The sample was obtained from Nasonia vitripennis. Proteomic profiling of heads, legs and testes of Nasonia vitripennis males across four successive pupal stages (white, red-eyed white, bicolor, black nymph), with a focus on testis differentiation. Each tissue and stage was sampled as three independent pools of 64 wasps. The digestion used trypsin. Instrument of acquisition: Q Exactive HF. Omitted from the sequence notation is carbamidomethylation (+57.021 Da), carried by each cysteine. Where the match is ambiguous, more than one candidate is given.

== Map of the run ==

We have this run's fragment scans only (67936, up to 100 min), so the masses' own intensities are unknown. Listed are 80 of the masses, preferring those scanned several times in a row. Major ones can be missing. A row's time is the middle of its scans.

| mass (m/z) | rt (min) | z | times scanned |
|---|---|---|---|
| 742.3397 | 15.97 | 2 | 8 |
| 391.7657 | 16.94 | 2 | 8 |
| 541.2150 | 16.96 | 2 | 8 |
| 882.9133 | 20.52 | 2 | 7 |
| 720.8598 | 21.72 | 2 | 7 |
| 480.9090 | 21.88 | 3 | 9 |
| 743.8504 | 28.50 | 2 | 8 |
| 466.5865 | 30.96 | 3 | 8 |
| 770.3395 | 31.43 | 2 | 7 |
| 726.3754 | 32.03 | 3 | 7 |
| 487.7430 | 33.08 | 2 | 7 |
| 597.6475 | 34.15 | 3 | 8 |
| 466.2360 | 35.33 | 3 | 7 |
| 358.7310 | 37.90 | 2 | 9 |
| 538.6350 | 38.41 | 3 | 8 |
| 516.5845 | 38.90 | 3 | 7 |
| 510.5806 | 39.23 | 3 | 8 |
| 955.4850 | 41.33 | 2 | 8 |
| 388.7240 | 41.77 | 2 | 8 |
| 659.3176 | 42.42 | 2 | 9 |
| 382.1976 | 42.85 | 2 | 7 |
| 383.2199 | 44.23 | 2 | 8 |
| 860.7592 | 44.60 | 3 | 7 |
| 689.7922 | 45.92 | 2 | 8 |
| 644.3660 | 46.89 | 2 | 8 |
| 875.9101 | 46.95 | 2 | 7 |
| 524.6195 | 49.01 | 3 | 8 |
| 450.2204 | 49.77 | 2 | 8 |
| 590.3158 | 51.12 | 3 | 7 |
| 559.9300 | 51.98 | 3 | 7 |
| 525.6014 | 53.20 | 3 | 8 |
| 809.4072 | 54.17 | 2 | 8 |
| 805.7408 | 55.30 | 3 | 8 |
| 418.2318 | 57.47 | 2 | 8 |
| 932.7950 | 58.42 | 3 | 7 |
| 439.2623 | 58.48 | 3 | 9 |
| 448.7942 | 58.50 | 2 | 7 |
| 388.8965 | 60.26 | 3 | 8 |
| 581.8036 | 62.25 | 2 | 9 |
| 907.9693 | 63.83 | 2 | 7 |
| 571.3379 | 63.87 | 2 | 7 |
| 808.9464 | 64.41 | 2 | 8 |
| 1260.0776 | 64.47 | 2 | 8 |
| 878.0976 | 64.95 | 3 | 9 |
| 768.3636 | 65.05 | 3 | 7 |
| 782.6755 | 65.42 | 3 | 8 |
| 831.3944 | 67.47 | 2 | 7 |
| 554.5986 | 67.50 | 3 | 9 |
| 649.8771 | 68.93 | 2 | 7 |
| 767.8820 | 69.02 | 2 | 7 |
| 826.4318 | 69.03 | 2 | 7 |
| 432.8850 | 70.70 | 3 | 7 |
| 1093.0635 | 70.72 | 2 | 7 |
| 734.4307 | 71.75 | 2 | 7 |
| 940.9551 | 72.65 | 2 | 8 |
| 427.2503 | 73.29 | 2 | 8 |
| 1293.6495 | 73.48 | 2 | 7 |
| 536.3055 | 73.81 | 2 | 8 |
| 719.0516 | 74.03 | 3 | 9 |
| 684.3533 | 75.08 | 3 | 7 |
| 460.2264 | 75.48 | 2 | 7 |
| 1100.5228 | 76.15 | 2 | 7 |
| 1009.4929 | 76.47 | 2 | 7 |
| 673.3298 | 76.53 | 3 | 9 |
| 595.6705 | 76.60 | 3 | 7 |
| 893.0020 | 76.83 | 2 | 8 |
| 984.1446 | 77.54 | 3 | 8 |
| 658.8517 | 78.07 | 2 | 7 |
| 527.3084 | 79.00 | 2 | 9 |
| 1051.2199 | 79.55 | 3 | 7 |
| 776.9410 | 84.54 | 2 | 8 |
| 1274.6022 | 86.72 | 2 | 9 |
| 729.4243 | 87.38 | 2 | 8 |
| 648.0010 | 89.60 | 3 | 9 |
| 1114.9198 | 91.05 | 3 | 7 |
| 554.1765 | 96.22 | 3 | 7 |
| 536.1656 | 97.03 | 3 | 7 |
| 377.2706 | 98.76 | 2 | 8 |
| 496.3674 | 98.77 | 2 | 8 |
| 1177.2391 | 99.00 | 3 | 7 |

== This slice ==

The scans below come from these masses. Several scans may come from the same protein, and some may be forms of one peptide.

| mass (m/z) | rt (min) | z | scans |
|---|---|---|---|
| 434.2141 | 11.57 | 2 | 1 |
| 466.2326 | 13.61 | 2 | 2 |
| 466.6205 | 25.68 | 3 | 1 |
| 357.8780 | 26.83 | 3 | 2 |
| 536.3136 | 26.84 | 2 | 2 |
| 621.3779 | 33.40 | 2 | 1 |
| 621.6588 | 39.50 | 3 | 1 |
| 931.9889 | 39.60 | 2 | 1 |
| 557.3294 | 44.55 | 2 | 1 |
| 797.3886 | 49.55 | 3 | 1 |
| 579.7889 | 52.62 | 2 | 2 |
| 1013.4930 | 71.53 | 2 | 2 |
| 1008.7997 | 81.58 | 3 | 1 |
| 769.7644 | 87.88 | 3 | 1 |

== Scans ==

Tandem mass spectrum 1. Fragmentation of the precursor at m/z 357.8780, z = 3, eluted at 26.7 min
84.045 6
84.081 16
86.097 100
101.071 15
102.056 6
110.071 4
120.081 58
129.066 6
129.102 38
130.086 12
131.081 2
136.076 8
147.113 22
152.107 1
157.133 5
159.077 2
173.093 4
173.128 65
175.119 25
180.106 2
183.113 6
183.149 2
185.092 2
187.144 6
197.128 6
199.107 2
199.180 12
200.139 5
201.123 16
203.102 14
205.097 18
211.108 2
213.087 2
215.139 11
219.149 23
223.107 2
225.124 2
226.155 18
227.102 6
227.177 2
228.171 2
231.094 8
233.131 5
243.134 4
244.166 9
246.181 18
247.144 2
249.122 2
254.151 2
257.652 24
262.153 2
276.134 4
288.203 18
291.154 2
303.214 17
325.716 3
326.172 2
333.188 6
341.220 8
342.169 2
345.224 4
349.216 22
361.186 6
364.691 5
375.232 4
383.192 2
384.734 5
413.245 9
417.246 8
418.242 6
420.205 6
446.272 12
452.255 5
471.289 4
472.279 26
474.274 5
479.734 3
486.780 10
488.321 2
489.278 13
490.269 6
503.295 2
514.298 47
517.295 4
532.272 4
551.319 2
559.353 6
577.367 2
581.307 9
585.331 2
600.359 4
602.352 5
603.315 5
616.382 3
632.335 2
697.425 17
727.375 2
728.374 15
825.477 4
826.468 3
Call: VFGAPKPEVK - very strong, 99%
Fragment matches:
84.05 → imm(E-H2O)
84.08 → imm(K-NH3)
102.06 → imm(E)
120.08 → imm(F)
129.10 → y1-H2O
130.09 → y1-NH3
147.11 → y1
219.15 → a2
228.17 → y2-H2O
246.18 → y2
247.14 → b2
276.13 → int. FGA
326.17 → int. PEV
349.22 → y6++
384.73 → y7++
413.25 → y8++
472.28 → y4
486.78 → y9++
551.32 → int. PKPEV
697.43 → y6
825.48 → y8

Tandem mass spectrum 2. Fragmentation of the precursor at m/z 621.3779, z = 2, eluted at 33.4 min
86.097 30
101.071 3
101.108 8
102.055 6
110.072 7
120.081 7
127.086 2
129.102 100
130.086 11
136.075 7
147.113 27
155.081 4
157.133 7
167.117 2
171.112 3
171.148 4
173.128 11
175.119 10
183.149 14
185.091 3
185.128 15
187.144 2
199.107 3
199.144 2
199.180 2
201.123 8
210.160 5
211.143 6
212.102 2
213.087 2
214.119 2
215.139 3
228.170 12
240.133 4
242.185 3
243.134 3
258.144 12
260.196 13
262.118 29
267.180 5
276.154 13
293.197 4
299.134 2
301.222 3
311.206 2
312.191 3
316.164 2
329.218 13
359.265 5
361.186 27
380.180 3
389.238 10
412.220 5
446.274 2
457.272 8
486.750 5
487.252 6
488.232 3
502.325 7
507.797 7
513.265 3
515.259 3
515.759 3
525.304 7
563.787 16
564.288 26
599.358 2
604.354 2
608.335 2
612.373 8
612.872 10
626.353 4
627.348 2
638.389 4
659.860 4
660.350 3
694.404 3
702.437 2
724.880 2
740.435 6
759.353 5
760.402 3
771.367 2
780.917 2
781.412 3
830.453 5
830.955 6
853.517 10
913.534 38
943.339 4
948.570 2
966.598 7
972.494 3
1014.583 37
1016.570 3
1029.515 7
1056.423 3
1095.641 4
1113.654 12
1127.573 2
Call: KVTPNSIIIEK - very strong, 99%
Fragment matches:
86.10 → imm(L/I)
101.11 → a1
102.06 → imm(E)
129.10 → y1-H2O
130.09 → y1-NH3
147.11 → y1
210.16 → b2-H2O
211.14 → b2-NH3
228.17 → b2
258.14 → y2-H2O
276.15 → y2
299.13 → int. PNS
301.22 → a3
311.21 → b3-H2O
312.19 → b3-NH3
329.22 → b3
389.24 → y3
412.22 → int. VTPN
457.27 → y8++
502.33 → y4
507.80 → y9++
525.30 → int. PNSII
612.37 → precursor-H2O++
612.87 → precursor-NH3++
627.35 → b6
638.39 → int. PNSIII
702.44 → y6
740.44 → b7
853.52 → b8
913.53 → y8
966.60 → b9
1014.58 → y9
1095.64 → b10
1113.65 → y10

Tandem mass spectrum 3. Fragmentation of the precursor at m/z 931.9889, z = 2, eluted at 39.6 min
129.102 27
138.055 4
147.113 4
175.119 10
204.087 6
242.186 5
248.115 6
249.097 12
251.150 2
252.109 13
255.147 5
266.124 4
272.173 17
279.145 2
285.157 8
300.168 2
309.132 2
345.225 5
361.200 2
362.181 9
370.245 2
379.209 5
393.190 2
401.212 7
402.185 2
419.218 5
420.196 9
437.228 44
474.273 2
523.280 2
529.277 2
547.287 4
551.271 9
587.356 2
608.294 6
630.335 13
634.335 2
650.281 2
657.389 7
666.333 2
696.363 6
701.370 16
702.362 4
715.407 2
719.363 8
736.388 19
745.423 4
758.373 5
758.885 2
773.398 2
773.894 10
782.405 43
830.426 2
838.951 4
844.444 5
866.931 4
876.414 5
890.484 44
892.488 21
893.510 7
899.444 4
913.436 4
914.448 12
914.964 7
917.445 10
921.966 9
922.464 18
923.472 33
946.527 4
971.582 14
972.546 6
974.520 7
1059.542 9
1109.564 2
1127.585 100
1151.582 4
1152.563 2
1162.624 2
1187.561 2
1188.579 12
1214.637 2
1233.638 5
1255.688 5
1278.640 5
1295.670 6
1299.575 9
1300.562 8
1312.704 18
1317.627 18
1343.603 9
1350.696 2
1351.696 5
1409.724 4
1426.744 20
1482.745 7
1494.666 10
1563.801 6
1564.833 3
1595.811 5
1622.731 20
Call: WIHNGKPISEAPFNPR - very strong, 99%
Fragment matches:
175.12 → y1
251.15 → int. IH
252.11 → int. HN
255.15 → y2-NH3
272.17 → y2
300.17 → b2
309.13 → int. HNG
419.22 → b3-H2O
437.23 → b3
523.28 → a4
551.27 → b4
608.29 → b5
630.34 → y5
701.37 → y6
719.36 → b6-NH3
736.39 → b6
773.40 → y14-H2O++
773.89 → y14-NH3++
782.41 → y14++
838.95 → y15++
899.44 → y8-H2O
917.45 → y8
923.47 → precursor-NH3++
946.53 → b8
1109.56 → y10-H2O
1127.59 → y10
1233.64 → b11
1255.69 → y11
1295.67 → y12-NH3
1312.70 → y12
1409.72 → y13-NH3
1426.74 → y13
1563.80 → y14

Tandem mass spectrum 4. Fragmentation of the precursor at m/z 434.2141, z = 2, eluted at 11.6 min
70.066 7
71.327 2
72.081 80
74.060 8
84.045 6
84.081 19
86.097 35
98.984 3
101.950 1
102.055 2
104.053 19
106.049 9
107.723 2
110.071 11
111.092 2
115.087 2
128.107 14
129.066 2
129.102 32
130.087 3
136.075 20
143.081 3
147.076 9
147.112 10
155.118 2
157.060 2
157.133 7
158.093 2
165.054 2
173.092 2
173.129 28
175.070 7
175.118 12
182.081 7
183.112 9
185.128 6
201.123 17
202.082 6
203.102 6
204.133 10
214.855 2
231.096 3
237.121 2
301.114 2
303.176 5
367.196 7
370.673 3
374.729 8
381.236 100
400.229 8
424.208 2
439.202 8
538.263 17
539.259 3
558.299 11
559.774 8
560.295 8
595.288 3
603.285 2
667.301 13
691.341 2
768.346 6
Call: VTEGNYGK - very strong, 99%
Fragment matches:
72.08 → imm(V)
74.06 → imm(T)
84.05 → imm(E-H2O)
84.08 → imm(K-NH3)
102.06 → imm(E)
129.10 → y1-H2O
130.09 → y1-NH3
136.08 → imm(Y)
147.11 → y1
173.13 → a2
183.11 → b2-H2O
201.12 → b2
204.13 → y2
301.11 → int. EGN
367.20 → y3
538.26 → y5
667.30 → y6
768.35 → y7

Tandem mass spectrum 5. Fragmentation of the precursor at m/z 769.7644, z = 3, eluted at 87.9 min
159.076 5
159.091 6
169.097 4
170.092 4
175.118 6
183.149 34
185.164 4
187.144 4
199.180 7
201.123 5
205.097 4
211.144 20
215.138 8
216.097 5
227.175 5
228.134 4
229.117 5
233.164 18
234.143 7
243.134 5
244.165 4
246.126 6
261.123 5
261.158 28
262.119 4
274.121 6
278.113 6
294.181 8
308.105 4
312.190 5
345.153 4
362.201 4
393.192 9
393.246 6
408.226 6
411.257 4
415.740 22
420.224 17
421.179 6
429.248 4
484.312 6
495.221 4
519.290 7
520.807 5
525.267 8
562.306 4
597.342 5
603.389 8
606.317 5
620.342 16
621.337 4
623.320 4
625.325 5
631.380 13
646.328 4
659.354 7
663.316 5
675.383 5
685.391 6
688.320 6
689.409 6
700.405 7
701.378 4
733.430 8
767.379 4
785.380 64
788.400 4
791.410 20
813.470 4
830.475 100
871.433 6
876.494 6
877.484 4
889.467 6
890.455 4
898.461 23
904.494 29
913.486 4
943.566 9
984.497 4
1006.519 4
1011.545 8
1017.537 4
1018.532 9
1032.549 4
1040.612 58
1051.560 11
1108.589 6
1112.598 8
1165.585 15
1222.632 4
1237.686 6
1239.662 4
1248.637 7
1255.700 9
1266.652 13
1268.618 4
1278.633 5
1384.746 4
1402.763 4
Call: KIELFCIFGGTPLPLTVWSK as its M+1 isotope - very strong, 99%
Fragment matches:
159.08 → int. GT
159.09 → imm(W)
183.15 → int. PL-CO
187.14 → int. LT-CO
201.12 → int. TV
205.10 → int. FG
211.14 → int. PL
215.14 → int. LT
216.10 → int. GGT
233.16 → int. LF-CO
234.14 → y2
243.13 → int. IE
246.13 → int. CI-CO
261.16 → int. LF
262.12 → int. FGG
274.12 → int. CI
294.18 → int. TPL-H2O
308.11 → int. FC
312.19 → int. TPL
411.26 → int. PLTV
415.74 → y7++
420.22 → y3
484.31 → b4
519.29 → y4
520.81 → y9++
597.34 → int. PLTVW
603.39 → a5
620.34 → y5
631.38 → b5
733.43 → y6
791.41 → b6
830.48 → y7
876.49 → a7
904.49 → b7
943.57 → y8
1040.61 → y9
1051.56 → b8
1108.59 → b9
1237.69 → y12-H2O
1248.64 → b11-H2O
1255.70 → y12
1266.65 → b11
1384.75 → y13-H2O
1402.76 → y13

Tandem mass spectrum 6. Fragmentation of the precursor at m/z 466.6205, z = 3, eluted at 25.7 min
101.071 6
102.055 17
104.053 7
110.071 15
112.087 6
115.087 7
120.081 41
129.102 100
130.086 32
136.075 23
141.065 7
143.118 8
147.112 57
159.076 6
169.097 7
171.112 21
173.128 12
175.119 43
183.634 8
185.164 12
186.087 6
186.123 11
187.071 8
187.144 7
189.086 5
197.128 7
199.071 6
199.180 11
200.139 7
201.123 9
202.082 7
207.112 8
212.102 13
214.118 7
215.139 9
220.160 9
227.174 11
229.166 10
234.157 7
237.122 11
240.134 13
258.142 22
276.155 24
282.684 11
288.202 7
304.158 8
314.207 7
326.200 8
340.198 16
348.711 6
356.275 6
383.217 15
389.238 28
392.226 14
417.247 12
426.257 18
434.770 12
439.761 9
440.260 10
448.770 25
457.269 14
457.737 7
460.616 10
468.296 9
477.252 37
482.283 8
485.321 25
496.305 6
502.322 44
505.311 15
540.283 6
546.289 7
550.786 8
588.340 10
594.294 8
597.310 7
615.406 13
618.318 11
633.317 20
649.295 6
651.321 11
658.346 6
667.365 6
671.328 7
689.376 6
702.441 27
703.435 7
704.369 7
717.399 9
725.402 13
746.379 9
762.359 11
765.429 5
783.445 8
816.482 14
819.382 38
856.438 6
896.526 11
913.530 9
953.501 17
Relative to scan 2, this peptide measures about 156.10 Da heavier. Shared peaks include that scan's y1, y2, y3, y4, y6, y8 and y8++. Moved by the same mass: that scan's b3 to 485.32 (b4 here), b6 to 783.45 (b7 here), b7 to 896.53 (b8 here).
Call: RKVTPNSIIIEK - very strong, 99%
Fragment matches:
102.06 → imm(E)
112.09 → imm(R-NH3)
129.10 → y1-H2O
130.09 → y1-NH3
147.11 → y1
183.63 → b3-H2O++
234.16 → b4-H2O++
258.14 → y2-H2O
276.16 → y2
282.68 → b5-H2O++
314.21 → int. SII
340.20 → b6-NH3++
348.71 → b6++
356.28 → a3
383.22 → b7-H2O++
389.24 → y3
392.23 → b7++
439.76 → b8-H2O++
440.26 → b8-NH3++
448.77 → b8++
457.27 → y8++
460.62 → precursor-H2O+++
468.30 → b4-NH3
485.32 → b4
496.31 → b9-H2O++
502.32 → y4
505.31 → b9++
615.41 → y5
702.44 → y6
765.43 → b7-H2O
783.45 → b7
816.48 → y7
896.53 → b8
913.53 → y8
Likely co-fragmented peptide: LGESEIER [z=2] - b2 171.11, y1 175.12, y3 417.25, y4 546.29, y5 633.32, y6 762.36, y7 819.38

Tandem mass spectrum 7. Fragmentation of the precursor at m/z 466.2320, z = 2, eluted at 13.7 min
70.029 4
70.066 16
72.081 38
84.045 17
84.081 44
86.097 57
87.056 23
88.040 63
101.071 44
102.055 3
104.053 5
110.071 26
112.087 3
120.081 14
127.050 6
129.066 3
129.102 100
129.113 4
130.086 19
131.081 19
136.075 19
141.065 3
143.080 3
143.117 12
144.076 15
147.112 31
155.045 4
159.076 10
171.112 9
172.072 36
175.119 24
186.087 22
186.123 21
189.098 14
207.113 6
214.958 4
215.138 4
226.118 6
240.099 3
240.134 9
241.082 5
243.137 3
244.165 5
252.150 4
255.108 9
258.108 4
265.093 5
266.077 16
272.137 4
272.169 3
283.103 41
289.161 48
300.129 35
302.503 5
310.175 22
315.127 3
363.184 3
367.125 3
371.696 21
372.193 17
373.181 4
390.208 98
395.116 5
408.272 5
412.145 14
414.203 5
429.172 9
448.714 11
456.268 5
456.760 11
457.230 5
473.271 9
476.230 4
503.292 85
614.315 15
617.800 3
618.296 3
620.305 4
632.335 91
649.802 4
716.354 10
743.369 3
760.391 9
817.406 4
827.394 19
Call: NGQELTGGR - very strong, 99%
Fragment matches:
84.05 → imm(E-H2O)
86.10 → imm(L/I)
87.06 → a1
101.07 → imm(Q)
102.06 → imm(E)
112.09 → imm(R-NH3)
129.11 → imm(R)
131.08 → int. TG-CO
141.07 → int. TG-H2O
144.08 → a2
155.05 → b2-NH3
159.08 → int. TG
172.07 → b2
175.12 → y1
186.09 → int. GQ
215.14 → int. LT
240.10 → int. QE-H2O
252.15 → y5++
258.11 → int. QE
272.14 → a3
283.10 → b3-NH3
289.16 → y3
300.13 → b3
315.13 → int. GQE
371.70 → y7-H2O++
373.18 → y4-NH3
390.21 → y4
412.15 → b4-NH3
429.17 → b4
457.23 → precursor-H2O++
503.29 → y5
632.34 → y6
743.37 → y7-NH3
760.39 → y7

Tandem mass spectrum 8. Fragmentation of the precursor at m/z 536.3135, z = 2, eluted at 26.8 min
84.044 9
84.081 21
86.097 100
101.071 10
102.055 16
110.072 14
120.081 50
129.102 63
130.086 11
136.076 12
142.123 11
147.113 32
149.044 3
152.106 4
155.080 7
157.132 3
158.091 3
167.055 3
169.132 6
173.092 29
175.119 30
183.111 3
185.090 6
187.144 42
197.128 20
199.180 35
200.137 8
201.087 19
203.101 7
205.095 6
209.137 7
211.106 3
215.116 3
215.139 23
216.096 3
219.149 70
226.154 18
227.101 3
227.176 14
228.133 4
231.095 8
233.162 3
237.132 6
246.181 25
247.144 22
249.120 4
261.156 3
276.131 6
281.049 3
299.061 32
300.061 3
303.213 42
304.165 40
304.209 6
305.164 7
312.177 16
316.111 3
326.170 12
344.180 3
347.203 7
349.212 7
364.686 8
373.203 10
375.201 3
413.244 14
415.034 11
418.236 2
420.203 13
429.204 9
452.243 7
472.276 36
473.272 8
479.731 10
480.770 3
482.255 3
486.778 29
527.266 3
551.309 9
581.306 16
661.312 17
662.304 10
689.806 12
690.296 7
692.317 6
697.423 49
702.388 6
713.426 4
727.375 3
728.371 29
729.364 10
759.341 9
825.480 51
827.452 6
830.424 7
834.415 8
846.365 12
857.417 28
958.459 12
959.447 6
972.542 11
The same neutral mass as scan 1, at another charge and at about the same time. The peaks in common include that scan's b2, y1, y2, y4, y6, y8, y8++ and y9++.
Call: VFGAPKPEVK - very strong, 99%
Fragment matches:
84.04 → imm(E-H2O)
84.08 → imm(K-NH3)
102.06 → imm(E)
120.08 → imm(F)
129.10 → y1-H2O
130.09 → y1-NH3
147.11 → y1
219.15 → a2
246.18 → y2
247.14 → b2
304.17 → b3
326.17 → int. PEV
375.20 → b4
413.24 → y8++
472.28 → y4
486.78 → y9++
697.42 → y6
825.48 → y8
972.54 → y9

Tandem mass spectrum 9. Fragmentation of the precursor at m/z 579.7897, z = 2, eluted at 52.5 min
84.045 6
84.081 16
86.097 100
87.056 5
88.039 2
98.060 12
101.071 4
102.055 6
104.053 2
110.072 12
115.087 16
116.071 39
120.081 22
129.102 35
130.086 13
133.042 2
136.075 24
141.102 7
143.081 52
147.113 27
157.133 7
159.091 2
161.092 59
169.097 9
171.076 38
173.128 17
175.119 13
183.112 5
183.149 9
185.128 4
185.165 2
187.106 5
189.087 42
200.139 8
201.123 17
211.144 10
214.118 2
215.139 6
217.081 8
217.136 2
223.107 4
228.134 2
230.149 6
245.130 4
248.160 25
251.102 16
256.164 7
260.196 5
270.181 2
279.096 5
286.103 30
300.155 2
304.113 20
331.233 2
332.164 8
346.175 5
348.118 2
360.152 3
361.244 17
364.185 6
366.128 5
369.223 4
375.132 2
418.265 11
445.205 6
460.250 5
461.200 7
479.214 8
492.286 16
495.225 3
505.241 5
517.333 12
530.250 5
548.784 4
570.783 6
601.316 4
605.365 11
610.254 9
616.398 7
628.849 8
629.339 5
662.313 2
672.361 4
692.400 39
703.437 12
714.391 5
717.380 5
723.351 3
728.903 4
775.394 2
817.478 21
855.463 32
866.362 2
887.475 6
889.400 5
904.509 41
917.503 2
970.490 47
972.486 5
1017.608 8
Call: STDYSLMITK - very strong, 99%
Fragment matches:
84.08 → imm(K-NH3)
86.10 → imm(L/I)
88.04 → imm(D)
104.05 → imm(M)
129.10 → y1-H2O
130.09 → y1-NH3
136.08 → imm(Y)
147.11 → y1
161.09 → a2
171.08 → b2-H2O
173.13 → int. SL-CO
183.11 → int. SL-H2O
189.09 → b2
201.12 → int. SL
215.14 → int. IT
217.08 → int. TD
217.14 → int. LM-CO
223.11 → int. YS-CO
230.15 → y2-H2O
245.13 → int. LM
248.16 → y2
251.10 → int. YS
279.10 → int. DY
286.10 → b3-H2O
304.11 → b3
332.16 → int. SLM
346.18 → int. YSL-H2O
348.12 → int. DYS-H2O
361.24 → y3
364.19 → int. YSL
366.13 → int. DYS
479.21 → int. DYSL
492.29 → y4
495.23 → int. YSLM
570.78 → precursor-H2O++
605.37 → y5
692.40 → y6
855.46 → y7
970.49 → y8
Likely co-fragmented peptide: AALSNSVVSALK [z=2] - b2 143.08, b3 256.16, y2 260.20, y3 331.23, y4 418.27, y5 517.33, y6 616.40, y7 703.44, y8 817.48, y9 904.51

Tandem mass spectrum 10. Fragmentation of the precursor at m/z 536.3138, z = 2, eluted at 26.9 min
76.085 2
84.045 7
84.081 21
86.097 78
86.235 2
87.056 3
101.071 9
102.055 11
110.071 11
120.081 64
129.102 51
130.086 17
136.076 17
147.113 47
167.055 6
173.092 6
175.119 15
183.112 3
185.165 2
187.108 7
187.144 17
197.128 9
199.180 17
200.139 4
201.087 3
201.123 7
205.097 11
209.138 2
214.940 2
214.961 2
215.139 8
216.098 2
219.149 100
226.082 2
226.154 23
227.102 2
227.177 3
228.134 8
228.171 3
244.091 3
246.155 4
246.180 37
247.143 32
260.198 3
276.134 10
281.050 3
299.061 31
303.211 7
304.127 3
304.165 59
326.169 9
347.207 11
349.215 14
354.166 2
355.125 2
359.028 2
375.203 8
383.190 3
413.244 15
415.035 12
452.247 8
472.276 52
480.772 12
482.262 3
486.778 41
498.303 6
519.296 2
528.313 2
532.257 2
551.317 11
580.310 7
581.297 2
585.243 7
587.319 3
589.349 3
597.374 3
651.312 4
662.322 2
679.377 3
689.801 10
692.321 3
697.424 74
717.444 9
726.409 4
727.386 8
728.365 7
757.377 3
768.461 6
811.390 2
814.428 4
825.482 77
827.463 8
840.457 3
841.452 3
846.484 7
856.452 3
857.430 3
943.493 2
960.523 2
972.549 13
Same precursor as scan 8 and at about the same time. The peaks in common include scan 8's y1, y2, y4, y6, y8, y8++, y9 and y9++.
Call: VFGAPKPEVK - very strong, 99%
Fragment matches:
84.05 → imm(E-H2O)
84.08 → imm(K-NH3)
102.06 → imm(E)
120.08 → imm(F)
129.10 → y1-H2O
130.09 → y1-NH3
147.11 → y1
205.10 → int. FG
219.15 → a2
226.15 → int. PK
227.10 → int. PE
228.17 → y2-H2O
246.18 → y2
247.14 → b2
276.13 → int. FGA
304.17 → b3
326.17 → int. PEV
347.21 → a4
349.22 → y6++
375.20 → b4
413.24 → y8++
452.25 → int. PKPE
472.28 → y4
486.78 → y9++
551.32 → int. PKPEV
697.42 → y6
768.46 → y7
825.48 → y8
972.55 → y9

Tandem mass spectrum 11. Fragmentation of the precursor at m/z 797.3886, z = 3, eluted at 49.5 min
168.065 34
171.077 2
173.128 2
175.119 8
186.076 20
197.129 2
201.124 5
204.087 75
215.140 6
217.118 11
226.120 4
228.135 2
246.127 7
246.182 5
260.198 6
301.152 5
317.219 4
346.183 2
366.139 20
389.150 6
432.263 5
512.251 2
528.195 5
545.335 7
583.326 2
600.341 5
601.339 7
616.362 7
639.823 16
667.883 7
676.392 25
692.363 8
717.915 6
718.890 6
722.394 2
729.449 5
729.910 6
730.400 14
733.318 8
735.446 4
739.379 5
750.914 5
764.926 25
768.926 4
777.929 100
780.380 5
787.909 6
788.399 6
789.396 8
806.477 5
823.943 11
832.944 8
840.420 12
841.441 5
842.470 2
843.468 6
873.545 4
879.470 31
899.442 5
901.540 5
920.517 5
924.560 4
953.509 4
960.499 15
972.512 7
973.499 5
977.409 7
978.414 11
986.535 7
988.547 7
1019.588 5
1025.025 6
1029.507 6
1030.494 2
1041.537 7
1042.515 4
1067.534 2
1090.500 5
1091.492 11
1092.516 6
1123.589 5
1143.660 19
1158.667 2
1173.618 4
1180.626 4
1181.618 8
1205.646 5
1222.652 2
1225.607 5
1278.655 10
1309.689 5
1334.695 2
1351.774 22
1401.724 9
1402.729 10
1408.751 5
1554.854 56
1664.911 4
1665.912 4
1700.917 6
Call: FGKVN[+1038.3751]ATGFLAVK - strong, 90%
Fragment matches:
168.07 → HexNAc-2H2O oxonium
186.08 → HexNAc-H2O oxonium
204.09 → HexNAc oxonium
246.18 → y2
317.22 → y3
366.14 → HexHexNAc oxonium
432.26 → b4
528.20 → Hex2HexNAc oxonium
676.39 → Y0++
735.45 → y7
777.93 → Y1++
806.48 → y8
879.47 → Y2++
920.52 → y9
960.50 → Y3++
1019.59 → y10
1041.54 → Y4++
1205.65 → b12
1351.77 → Y0
1554.85 → Y1
1700.92 → Y1+Fuc

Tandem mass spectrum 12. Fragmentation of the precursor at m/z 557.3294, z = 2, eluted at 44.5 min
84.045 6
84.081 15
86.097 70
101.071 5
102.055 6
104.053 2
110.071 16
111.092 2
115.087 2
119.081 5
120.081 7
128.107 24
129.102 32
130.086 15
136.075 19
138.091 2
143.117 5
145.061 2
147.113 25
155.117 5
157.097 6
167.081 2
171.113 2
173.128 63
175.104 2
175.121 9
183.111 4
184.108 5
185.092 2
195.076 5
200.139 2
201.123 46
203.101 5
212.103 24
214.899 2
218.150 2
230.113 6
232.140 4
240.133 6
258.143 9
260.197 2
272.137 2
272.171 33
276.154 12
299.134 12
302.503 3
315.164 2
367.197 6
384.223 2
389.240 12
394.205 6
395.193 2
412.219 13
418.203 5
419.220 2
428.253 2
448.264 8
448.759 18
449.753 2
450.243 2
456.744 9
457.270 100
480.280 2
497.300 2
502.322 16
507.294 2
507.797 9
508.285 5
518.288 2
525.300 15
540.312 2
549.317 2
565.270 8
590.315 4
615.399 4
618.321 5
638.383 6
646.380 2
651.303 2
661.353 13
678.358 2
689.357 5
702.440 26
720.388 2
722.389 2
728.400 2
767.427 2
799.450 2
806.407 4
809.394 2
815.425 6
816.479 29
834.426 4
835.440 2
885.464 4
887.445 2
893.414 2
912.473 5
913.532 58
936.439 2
Relative to scan 2, this peptide measures about 128.10 Da lighter. Recurring here: that scan's y1, y2, y3, y4, y6, y8, y8++ and y9++. Shifted by that mass: that scan's b3 to 201.12 (b2 here).
Call: VTPNSIIIEK - very strong, 99%
Fragment matches:
84.05 → imm(E-H2O)
84.08 → imm(K-NH3)
86.10 → imm(L/I)
102.06 → imm(E)
129.10 → y1-H2O
130.09 → y1-NH3
147.11 → y1
173.13 → a2
183.11 → b2-H2O
184.11 → int. PN-CO
201.12 → b2
212.10 → int. PN
258.14 → y2-H2O
276.15 → y2
299.13 → int. PNS
315.16 → int. NSI
384.22 → a4
389.24 → y3
394.21 → b4-H2O
395.19 → b4-NH3
412.22 → b4
428.25 → int. NSII
448.26 → y8-H2O++
448.76 → y8-NH3++
457.27 → y8++
502.32 → y4
507.80 → y9++
525.30 → int. PNSII
615.40 → y5
638.38 → int. PNSIII
702.44 → y6
799.45 → y7-NH3
816.48 → y7
913.53 → y8
Likely co-fragmented peptide: IHQAVQEGMIFENR [z=3] - y3 418.20, b4 450.24, b5 549.32, y4 565.27, y5 678.36, y6 809.39

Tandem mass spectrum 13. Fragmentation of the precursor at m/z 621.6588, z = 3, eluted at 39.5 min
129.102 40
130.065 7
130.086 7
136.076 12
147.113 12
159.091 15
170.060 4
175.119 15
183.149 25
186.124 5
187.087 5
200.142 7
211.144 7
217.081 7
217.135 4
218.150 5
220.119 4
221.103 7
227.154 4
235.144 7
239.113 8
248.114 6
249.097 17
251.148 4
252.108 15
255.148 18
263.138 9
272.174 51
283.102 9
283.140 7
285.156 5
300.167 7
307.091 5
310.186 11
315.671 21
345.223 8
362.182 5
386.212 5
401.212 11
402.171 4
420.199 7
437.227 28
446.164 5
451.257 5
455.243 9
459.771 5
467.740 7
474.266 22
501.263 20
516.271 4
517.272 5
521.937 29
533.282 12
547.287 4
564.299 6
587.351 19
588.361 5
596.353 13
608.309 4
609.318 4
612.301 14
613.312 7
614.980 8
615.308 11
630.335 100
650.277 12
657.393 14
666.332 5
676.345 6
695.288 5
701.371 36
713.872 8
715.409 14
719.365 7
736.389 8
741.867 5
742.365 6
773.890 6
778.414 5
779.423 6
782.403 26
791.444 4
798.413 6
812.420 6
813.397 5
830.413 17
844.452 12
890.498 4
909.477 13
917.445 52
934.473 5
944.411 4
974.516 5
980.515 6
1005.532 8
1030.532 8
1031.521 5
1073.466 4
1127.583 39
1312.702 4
The same neutral mass as scan 3, in a different charge state and at about the same time. The peaks in common include that scan's y1, y2, y5, y6, y8, y10, y12 and y14++.
Call: WIHNGKPISEAPFNPR - very strong, 99%
Fragment matches:
159.09 → imm(W)
175.12 → y1
183.15 → int. PI-CO
186.12 → int. GK
211.14 → int. PI
217.08 → int. SE
251.15 → int. IH
252.11 → int. HN
255.15 → y2-NH3
272.17 → y2
300.17 → b2
315.67 → y5++
386.21 → y3
437.23 → b3
521.94 → y14+++
533.28 → y4
564.30 → y10++
608.31 → b11-H2O++
613.31 → y5-NH3
630.34 → y5
701.37 → y6
713.87 → y13++
719.37 → b6-NH3
736.39 → b6
773.89 → y14-NH3++
782.40 → y14++
813.40 → y7-NH3
830.41 → y7
917.45 → y8
1030.53 → y9
1127.58 → y10
1312.70 → y12

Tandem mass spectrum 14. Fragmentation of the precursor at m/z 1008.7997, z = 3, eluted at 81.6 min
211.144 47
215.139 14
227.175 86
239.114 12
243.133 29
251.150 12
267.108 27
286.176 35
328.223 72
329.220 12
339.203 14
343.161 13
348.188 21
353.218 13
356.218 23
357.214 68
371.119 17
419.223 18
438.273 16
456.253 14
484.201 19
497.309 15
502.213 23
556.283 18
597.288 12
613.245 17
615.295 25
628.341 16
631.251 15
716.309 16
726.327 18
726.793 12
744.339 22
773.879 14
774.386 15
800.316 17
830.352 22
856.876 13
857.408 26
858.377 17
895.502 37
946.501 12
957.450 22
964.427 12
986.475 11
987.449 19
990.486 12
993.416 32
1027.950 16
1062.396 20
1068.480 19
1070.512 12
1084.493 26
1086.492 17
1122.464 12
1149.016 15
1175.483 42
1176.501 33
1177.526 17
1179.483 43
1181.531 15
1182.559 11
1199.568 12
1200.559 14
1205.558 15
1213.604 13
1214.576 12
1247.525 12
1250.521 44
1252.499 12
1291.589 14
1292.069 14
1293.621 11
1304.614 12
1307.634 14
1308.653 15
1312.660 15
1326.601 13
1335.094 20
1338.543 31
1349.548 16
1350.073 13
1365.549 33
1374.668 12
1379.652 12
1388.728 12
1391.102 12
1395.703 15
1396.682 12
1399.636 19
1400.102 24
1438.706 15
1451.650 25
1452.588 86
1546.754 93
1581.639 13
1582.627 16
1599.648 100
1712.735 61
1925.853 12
Call: ILESGDLEIENVIFSDAGEYNCHASNK - very strong, 99%
Fragment matches:
215.14 → int. LE-CO
227.18 → b2
243.13 → int. LE
328.22 → a3
343.16 → int. ENV
348.19 → y3
356.22 → b3
419.22 → y4
556.28 → y5
597.29 → b6-H2O
615.30 → b6
716.31 → y6
726.79 → y13++
800.32 → y14++
830.35 → y7
856.88 → y15++
857.41 → b8
993.42 → y8
1027.95 → y18++
1084.49 → y19++
1122.46 → y9
1149.02 → y20++
1179.48 → y10
1205.56 → y21++
1213.60 → b11
1250.52 → y11
1291.59 → y23++
1312.66 → b12
1326.60 → y24-NH3++
1335.09 → y24++
1365.55 → y12
1391.10 → y25-NH3++
1399.64 → y25++
1452.59 → y13
1581.64 → y14-H2O
1582.63 → y14-NH3
1599.65 → y14
1712.74 → y15
1925.85 → y17

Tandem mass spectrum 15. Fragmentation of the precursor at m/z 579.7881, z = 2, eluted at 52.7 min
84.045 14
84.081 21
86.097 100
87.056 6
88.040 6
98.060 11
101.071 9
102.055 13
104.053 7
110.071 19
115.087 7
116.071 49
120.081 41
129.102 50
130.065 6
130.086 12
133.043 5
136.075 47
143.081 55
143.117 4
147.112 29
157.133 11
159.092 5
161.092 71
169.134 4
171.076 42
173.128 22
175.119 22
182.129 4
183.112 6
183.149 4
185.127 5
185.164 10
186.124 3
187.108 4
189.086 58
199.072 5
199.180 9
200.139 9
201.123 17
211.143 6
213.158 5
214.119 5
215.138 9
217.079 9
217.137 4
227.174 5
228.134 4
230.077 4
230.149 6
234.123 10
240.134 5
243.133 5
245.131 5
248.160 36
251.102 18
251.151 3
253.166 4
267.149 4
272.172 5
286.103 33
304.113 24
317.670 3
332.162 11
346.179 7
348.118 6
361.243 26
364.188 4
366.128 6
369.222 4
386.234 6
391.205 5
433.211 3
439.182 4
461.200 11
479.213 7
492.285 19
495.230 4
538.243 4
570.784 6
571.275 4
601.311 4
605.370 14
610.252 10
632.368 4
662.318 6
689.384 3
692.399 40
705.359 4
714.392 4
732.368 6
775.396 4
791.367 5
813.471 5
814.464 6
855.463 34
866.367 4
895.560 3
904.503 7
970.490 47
Same precursor as scan 9 and at about the same time. Shared peaks include that scan's y1, y2, y3, y4, y5, y6, y7 and y8.
Call: STDYSLMITK - very strong, 99%
Fragment matches:
84.08 → imm(K-NH3)
86.10 → imm(L/I)
88.04 → imm(D)
104.05 → imm(M)
129.10 → y1-H2O
130.09 → y1-NH3
136.08 → imm(Y)
147.11 → y1
161.09 → a2
171.08 → b2-H2O
173.13 → int. SL-CO
183.11 → int. SL-H2O
189.09 → b2
199.07 → int. TD-H2O
201.12 → int. SL
215.14 → int. IT
217.08 → int. TD
217.14 → int. LM-CO
230.15 → y2-H2O
245.13 → int. LM
248.16 → y2
251.10 → int. YS
286.10 → b3-H2O
304.11 → b3
332.16 → int. SLM
346.18 → int. MIT
348.12 → int. DYS-H2O
361.24 → y3
364.19 → int. YSL
366.13 → int. DYS
479.21 → int. DYSL
492.29 → y4
570.78 → precursor-H2O++
571.28 → precursor-NH3++
605.37 → y5
692.40 → y6
855.46 → y7
970.49 → y8

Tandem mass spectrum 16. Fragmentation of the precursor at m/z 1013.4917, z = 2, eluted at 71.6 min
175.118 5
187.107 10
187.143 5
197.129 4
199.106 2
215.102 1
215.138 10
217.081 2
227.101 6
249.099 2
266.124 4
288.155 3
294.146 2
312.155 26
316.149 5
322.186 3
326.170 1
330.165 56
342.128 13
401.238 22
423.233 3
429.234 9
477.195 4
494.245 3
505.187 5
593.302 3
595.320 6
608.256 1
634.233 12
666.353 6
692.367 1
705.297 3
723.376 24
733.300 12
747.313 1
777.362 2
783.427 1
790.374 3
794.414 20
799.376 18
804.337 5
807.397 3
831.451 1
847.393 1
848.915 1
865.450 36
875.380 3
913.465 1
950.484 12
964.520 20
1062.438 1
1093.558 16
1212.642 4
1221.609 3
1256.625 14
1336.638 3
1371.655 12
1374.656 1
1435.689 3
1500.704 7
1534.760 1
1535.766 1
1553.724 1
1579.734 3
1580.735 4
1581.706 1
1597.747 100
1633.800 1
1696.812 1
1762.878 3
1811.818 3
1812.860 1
Call: ITDVPEDYEVAAGATATFR - very strong, 99%
Fragment matches:
175.12 → y1
187.11 → int. DV-CO
187.14 → a2
197.13 → b2-H2O
199.11 → int. PE-CO
215.10 → int. DV
215.14 → b2
217.08 → int. TD
227.10 → int. PE
312.16 → b3-H2O
316.15 → int. TDV
322.19 → y2
326.17 → int. VPE
330.17 → b3
342.13 → int. PED
401.24 → a4
423.23 → y3
429.23 → b4
595.32 → y5
634.23 → int. PEDYE
666.35 → y6
723.38 → y7
733.30 → int. PEDYEV
790.37 → y15-H2O++
794.41 → y8
799.38 → y15++
848.92 → y16++
865.45 → y9
964.52 → y10
1093.56 → y11
1256.63 → y12
1371.66 → y13
1500.70 → y14
1579.73 → y15-H2O
1580.74 → y15-H2O isotope
1597.75 → y15
1696.81 → y16

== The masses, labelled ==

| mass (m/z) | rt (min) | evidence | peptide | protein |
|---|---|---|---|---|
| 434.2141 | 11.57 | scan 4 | VTEGNYGK | Neuroglian (A0A7M7TAD1) |
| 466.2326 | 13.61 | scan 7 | NGQELTGGR | Neuroglian (A0A7M7TAD1) |
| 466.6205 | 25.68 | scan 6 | RKVTPNSIIIEK | Neuroglian (A0A7M7TAD1) |
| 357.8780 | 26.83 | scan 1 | VFGAPKPEVK | Neuroglian (A0A7M7TAD1) |
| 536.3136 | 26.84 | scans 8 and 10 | VFGAPKPEVK | Neuroglian (A0A7M7TAD1) |
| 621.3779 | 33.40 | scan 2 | KVTPNSIIIEK | Neuroglian (A0A7M7TAD1) |
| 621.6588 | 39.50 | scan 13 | WIHNGKPISEAPFNPR | Neuroglian (A0A7M7TAD1) |
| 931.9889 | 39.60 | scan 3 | WIHNGKPISEAPFNPR | Neuroglian (A0A7M7TAD1) |
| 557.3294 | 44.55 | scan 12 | VTPNSIIIEK | Neuroglian (A0A7M7TAD1) |
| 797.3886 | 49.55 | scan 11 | FGKVN[+1038.3751]ATGFLAVK | Neuroglian (A0A7M7TAD1) |
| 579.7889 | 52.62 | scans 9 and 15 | STDYSLMITK | Neuroglian (A0A7M7TAD1) |
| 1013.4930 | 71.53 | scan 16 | ITDVPEDYEVAAGATATFR | Neuroglian (A0A7M7TAD1) |
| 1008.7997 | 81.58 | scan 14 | ILESGDLEIENVIFSDAGEYNCHASNK | Neuroglian (A0A7M7TAD1) |
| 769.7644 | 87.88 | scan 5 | KIELFCIFGGTPLPLTVWSK as its M+1 isotope | Neuroglian (A0A7M7TAD1) |

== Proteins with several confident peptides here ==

- Scans 1, 2, 3, 4, 5, 6, 7, 8, 9, 10, 11, 12, 13, 14, 15 and 16: 12 peptides of Neuroglian (A0A7M7TAD1). These scans cover residues 257-276, 287-294, 366-393, 449-458, 462-470, 473-512, 517-535 and 568-577 of its 1254 residues.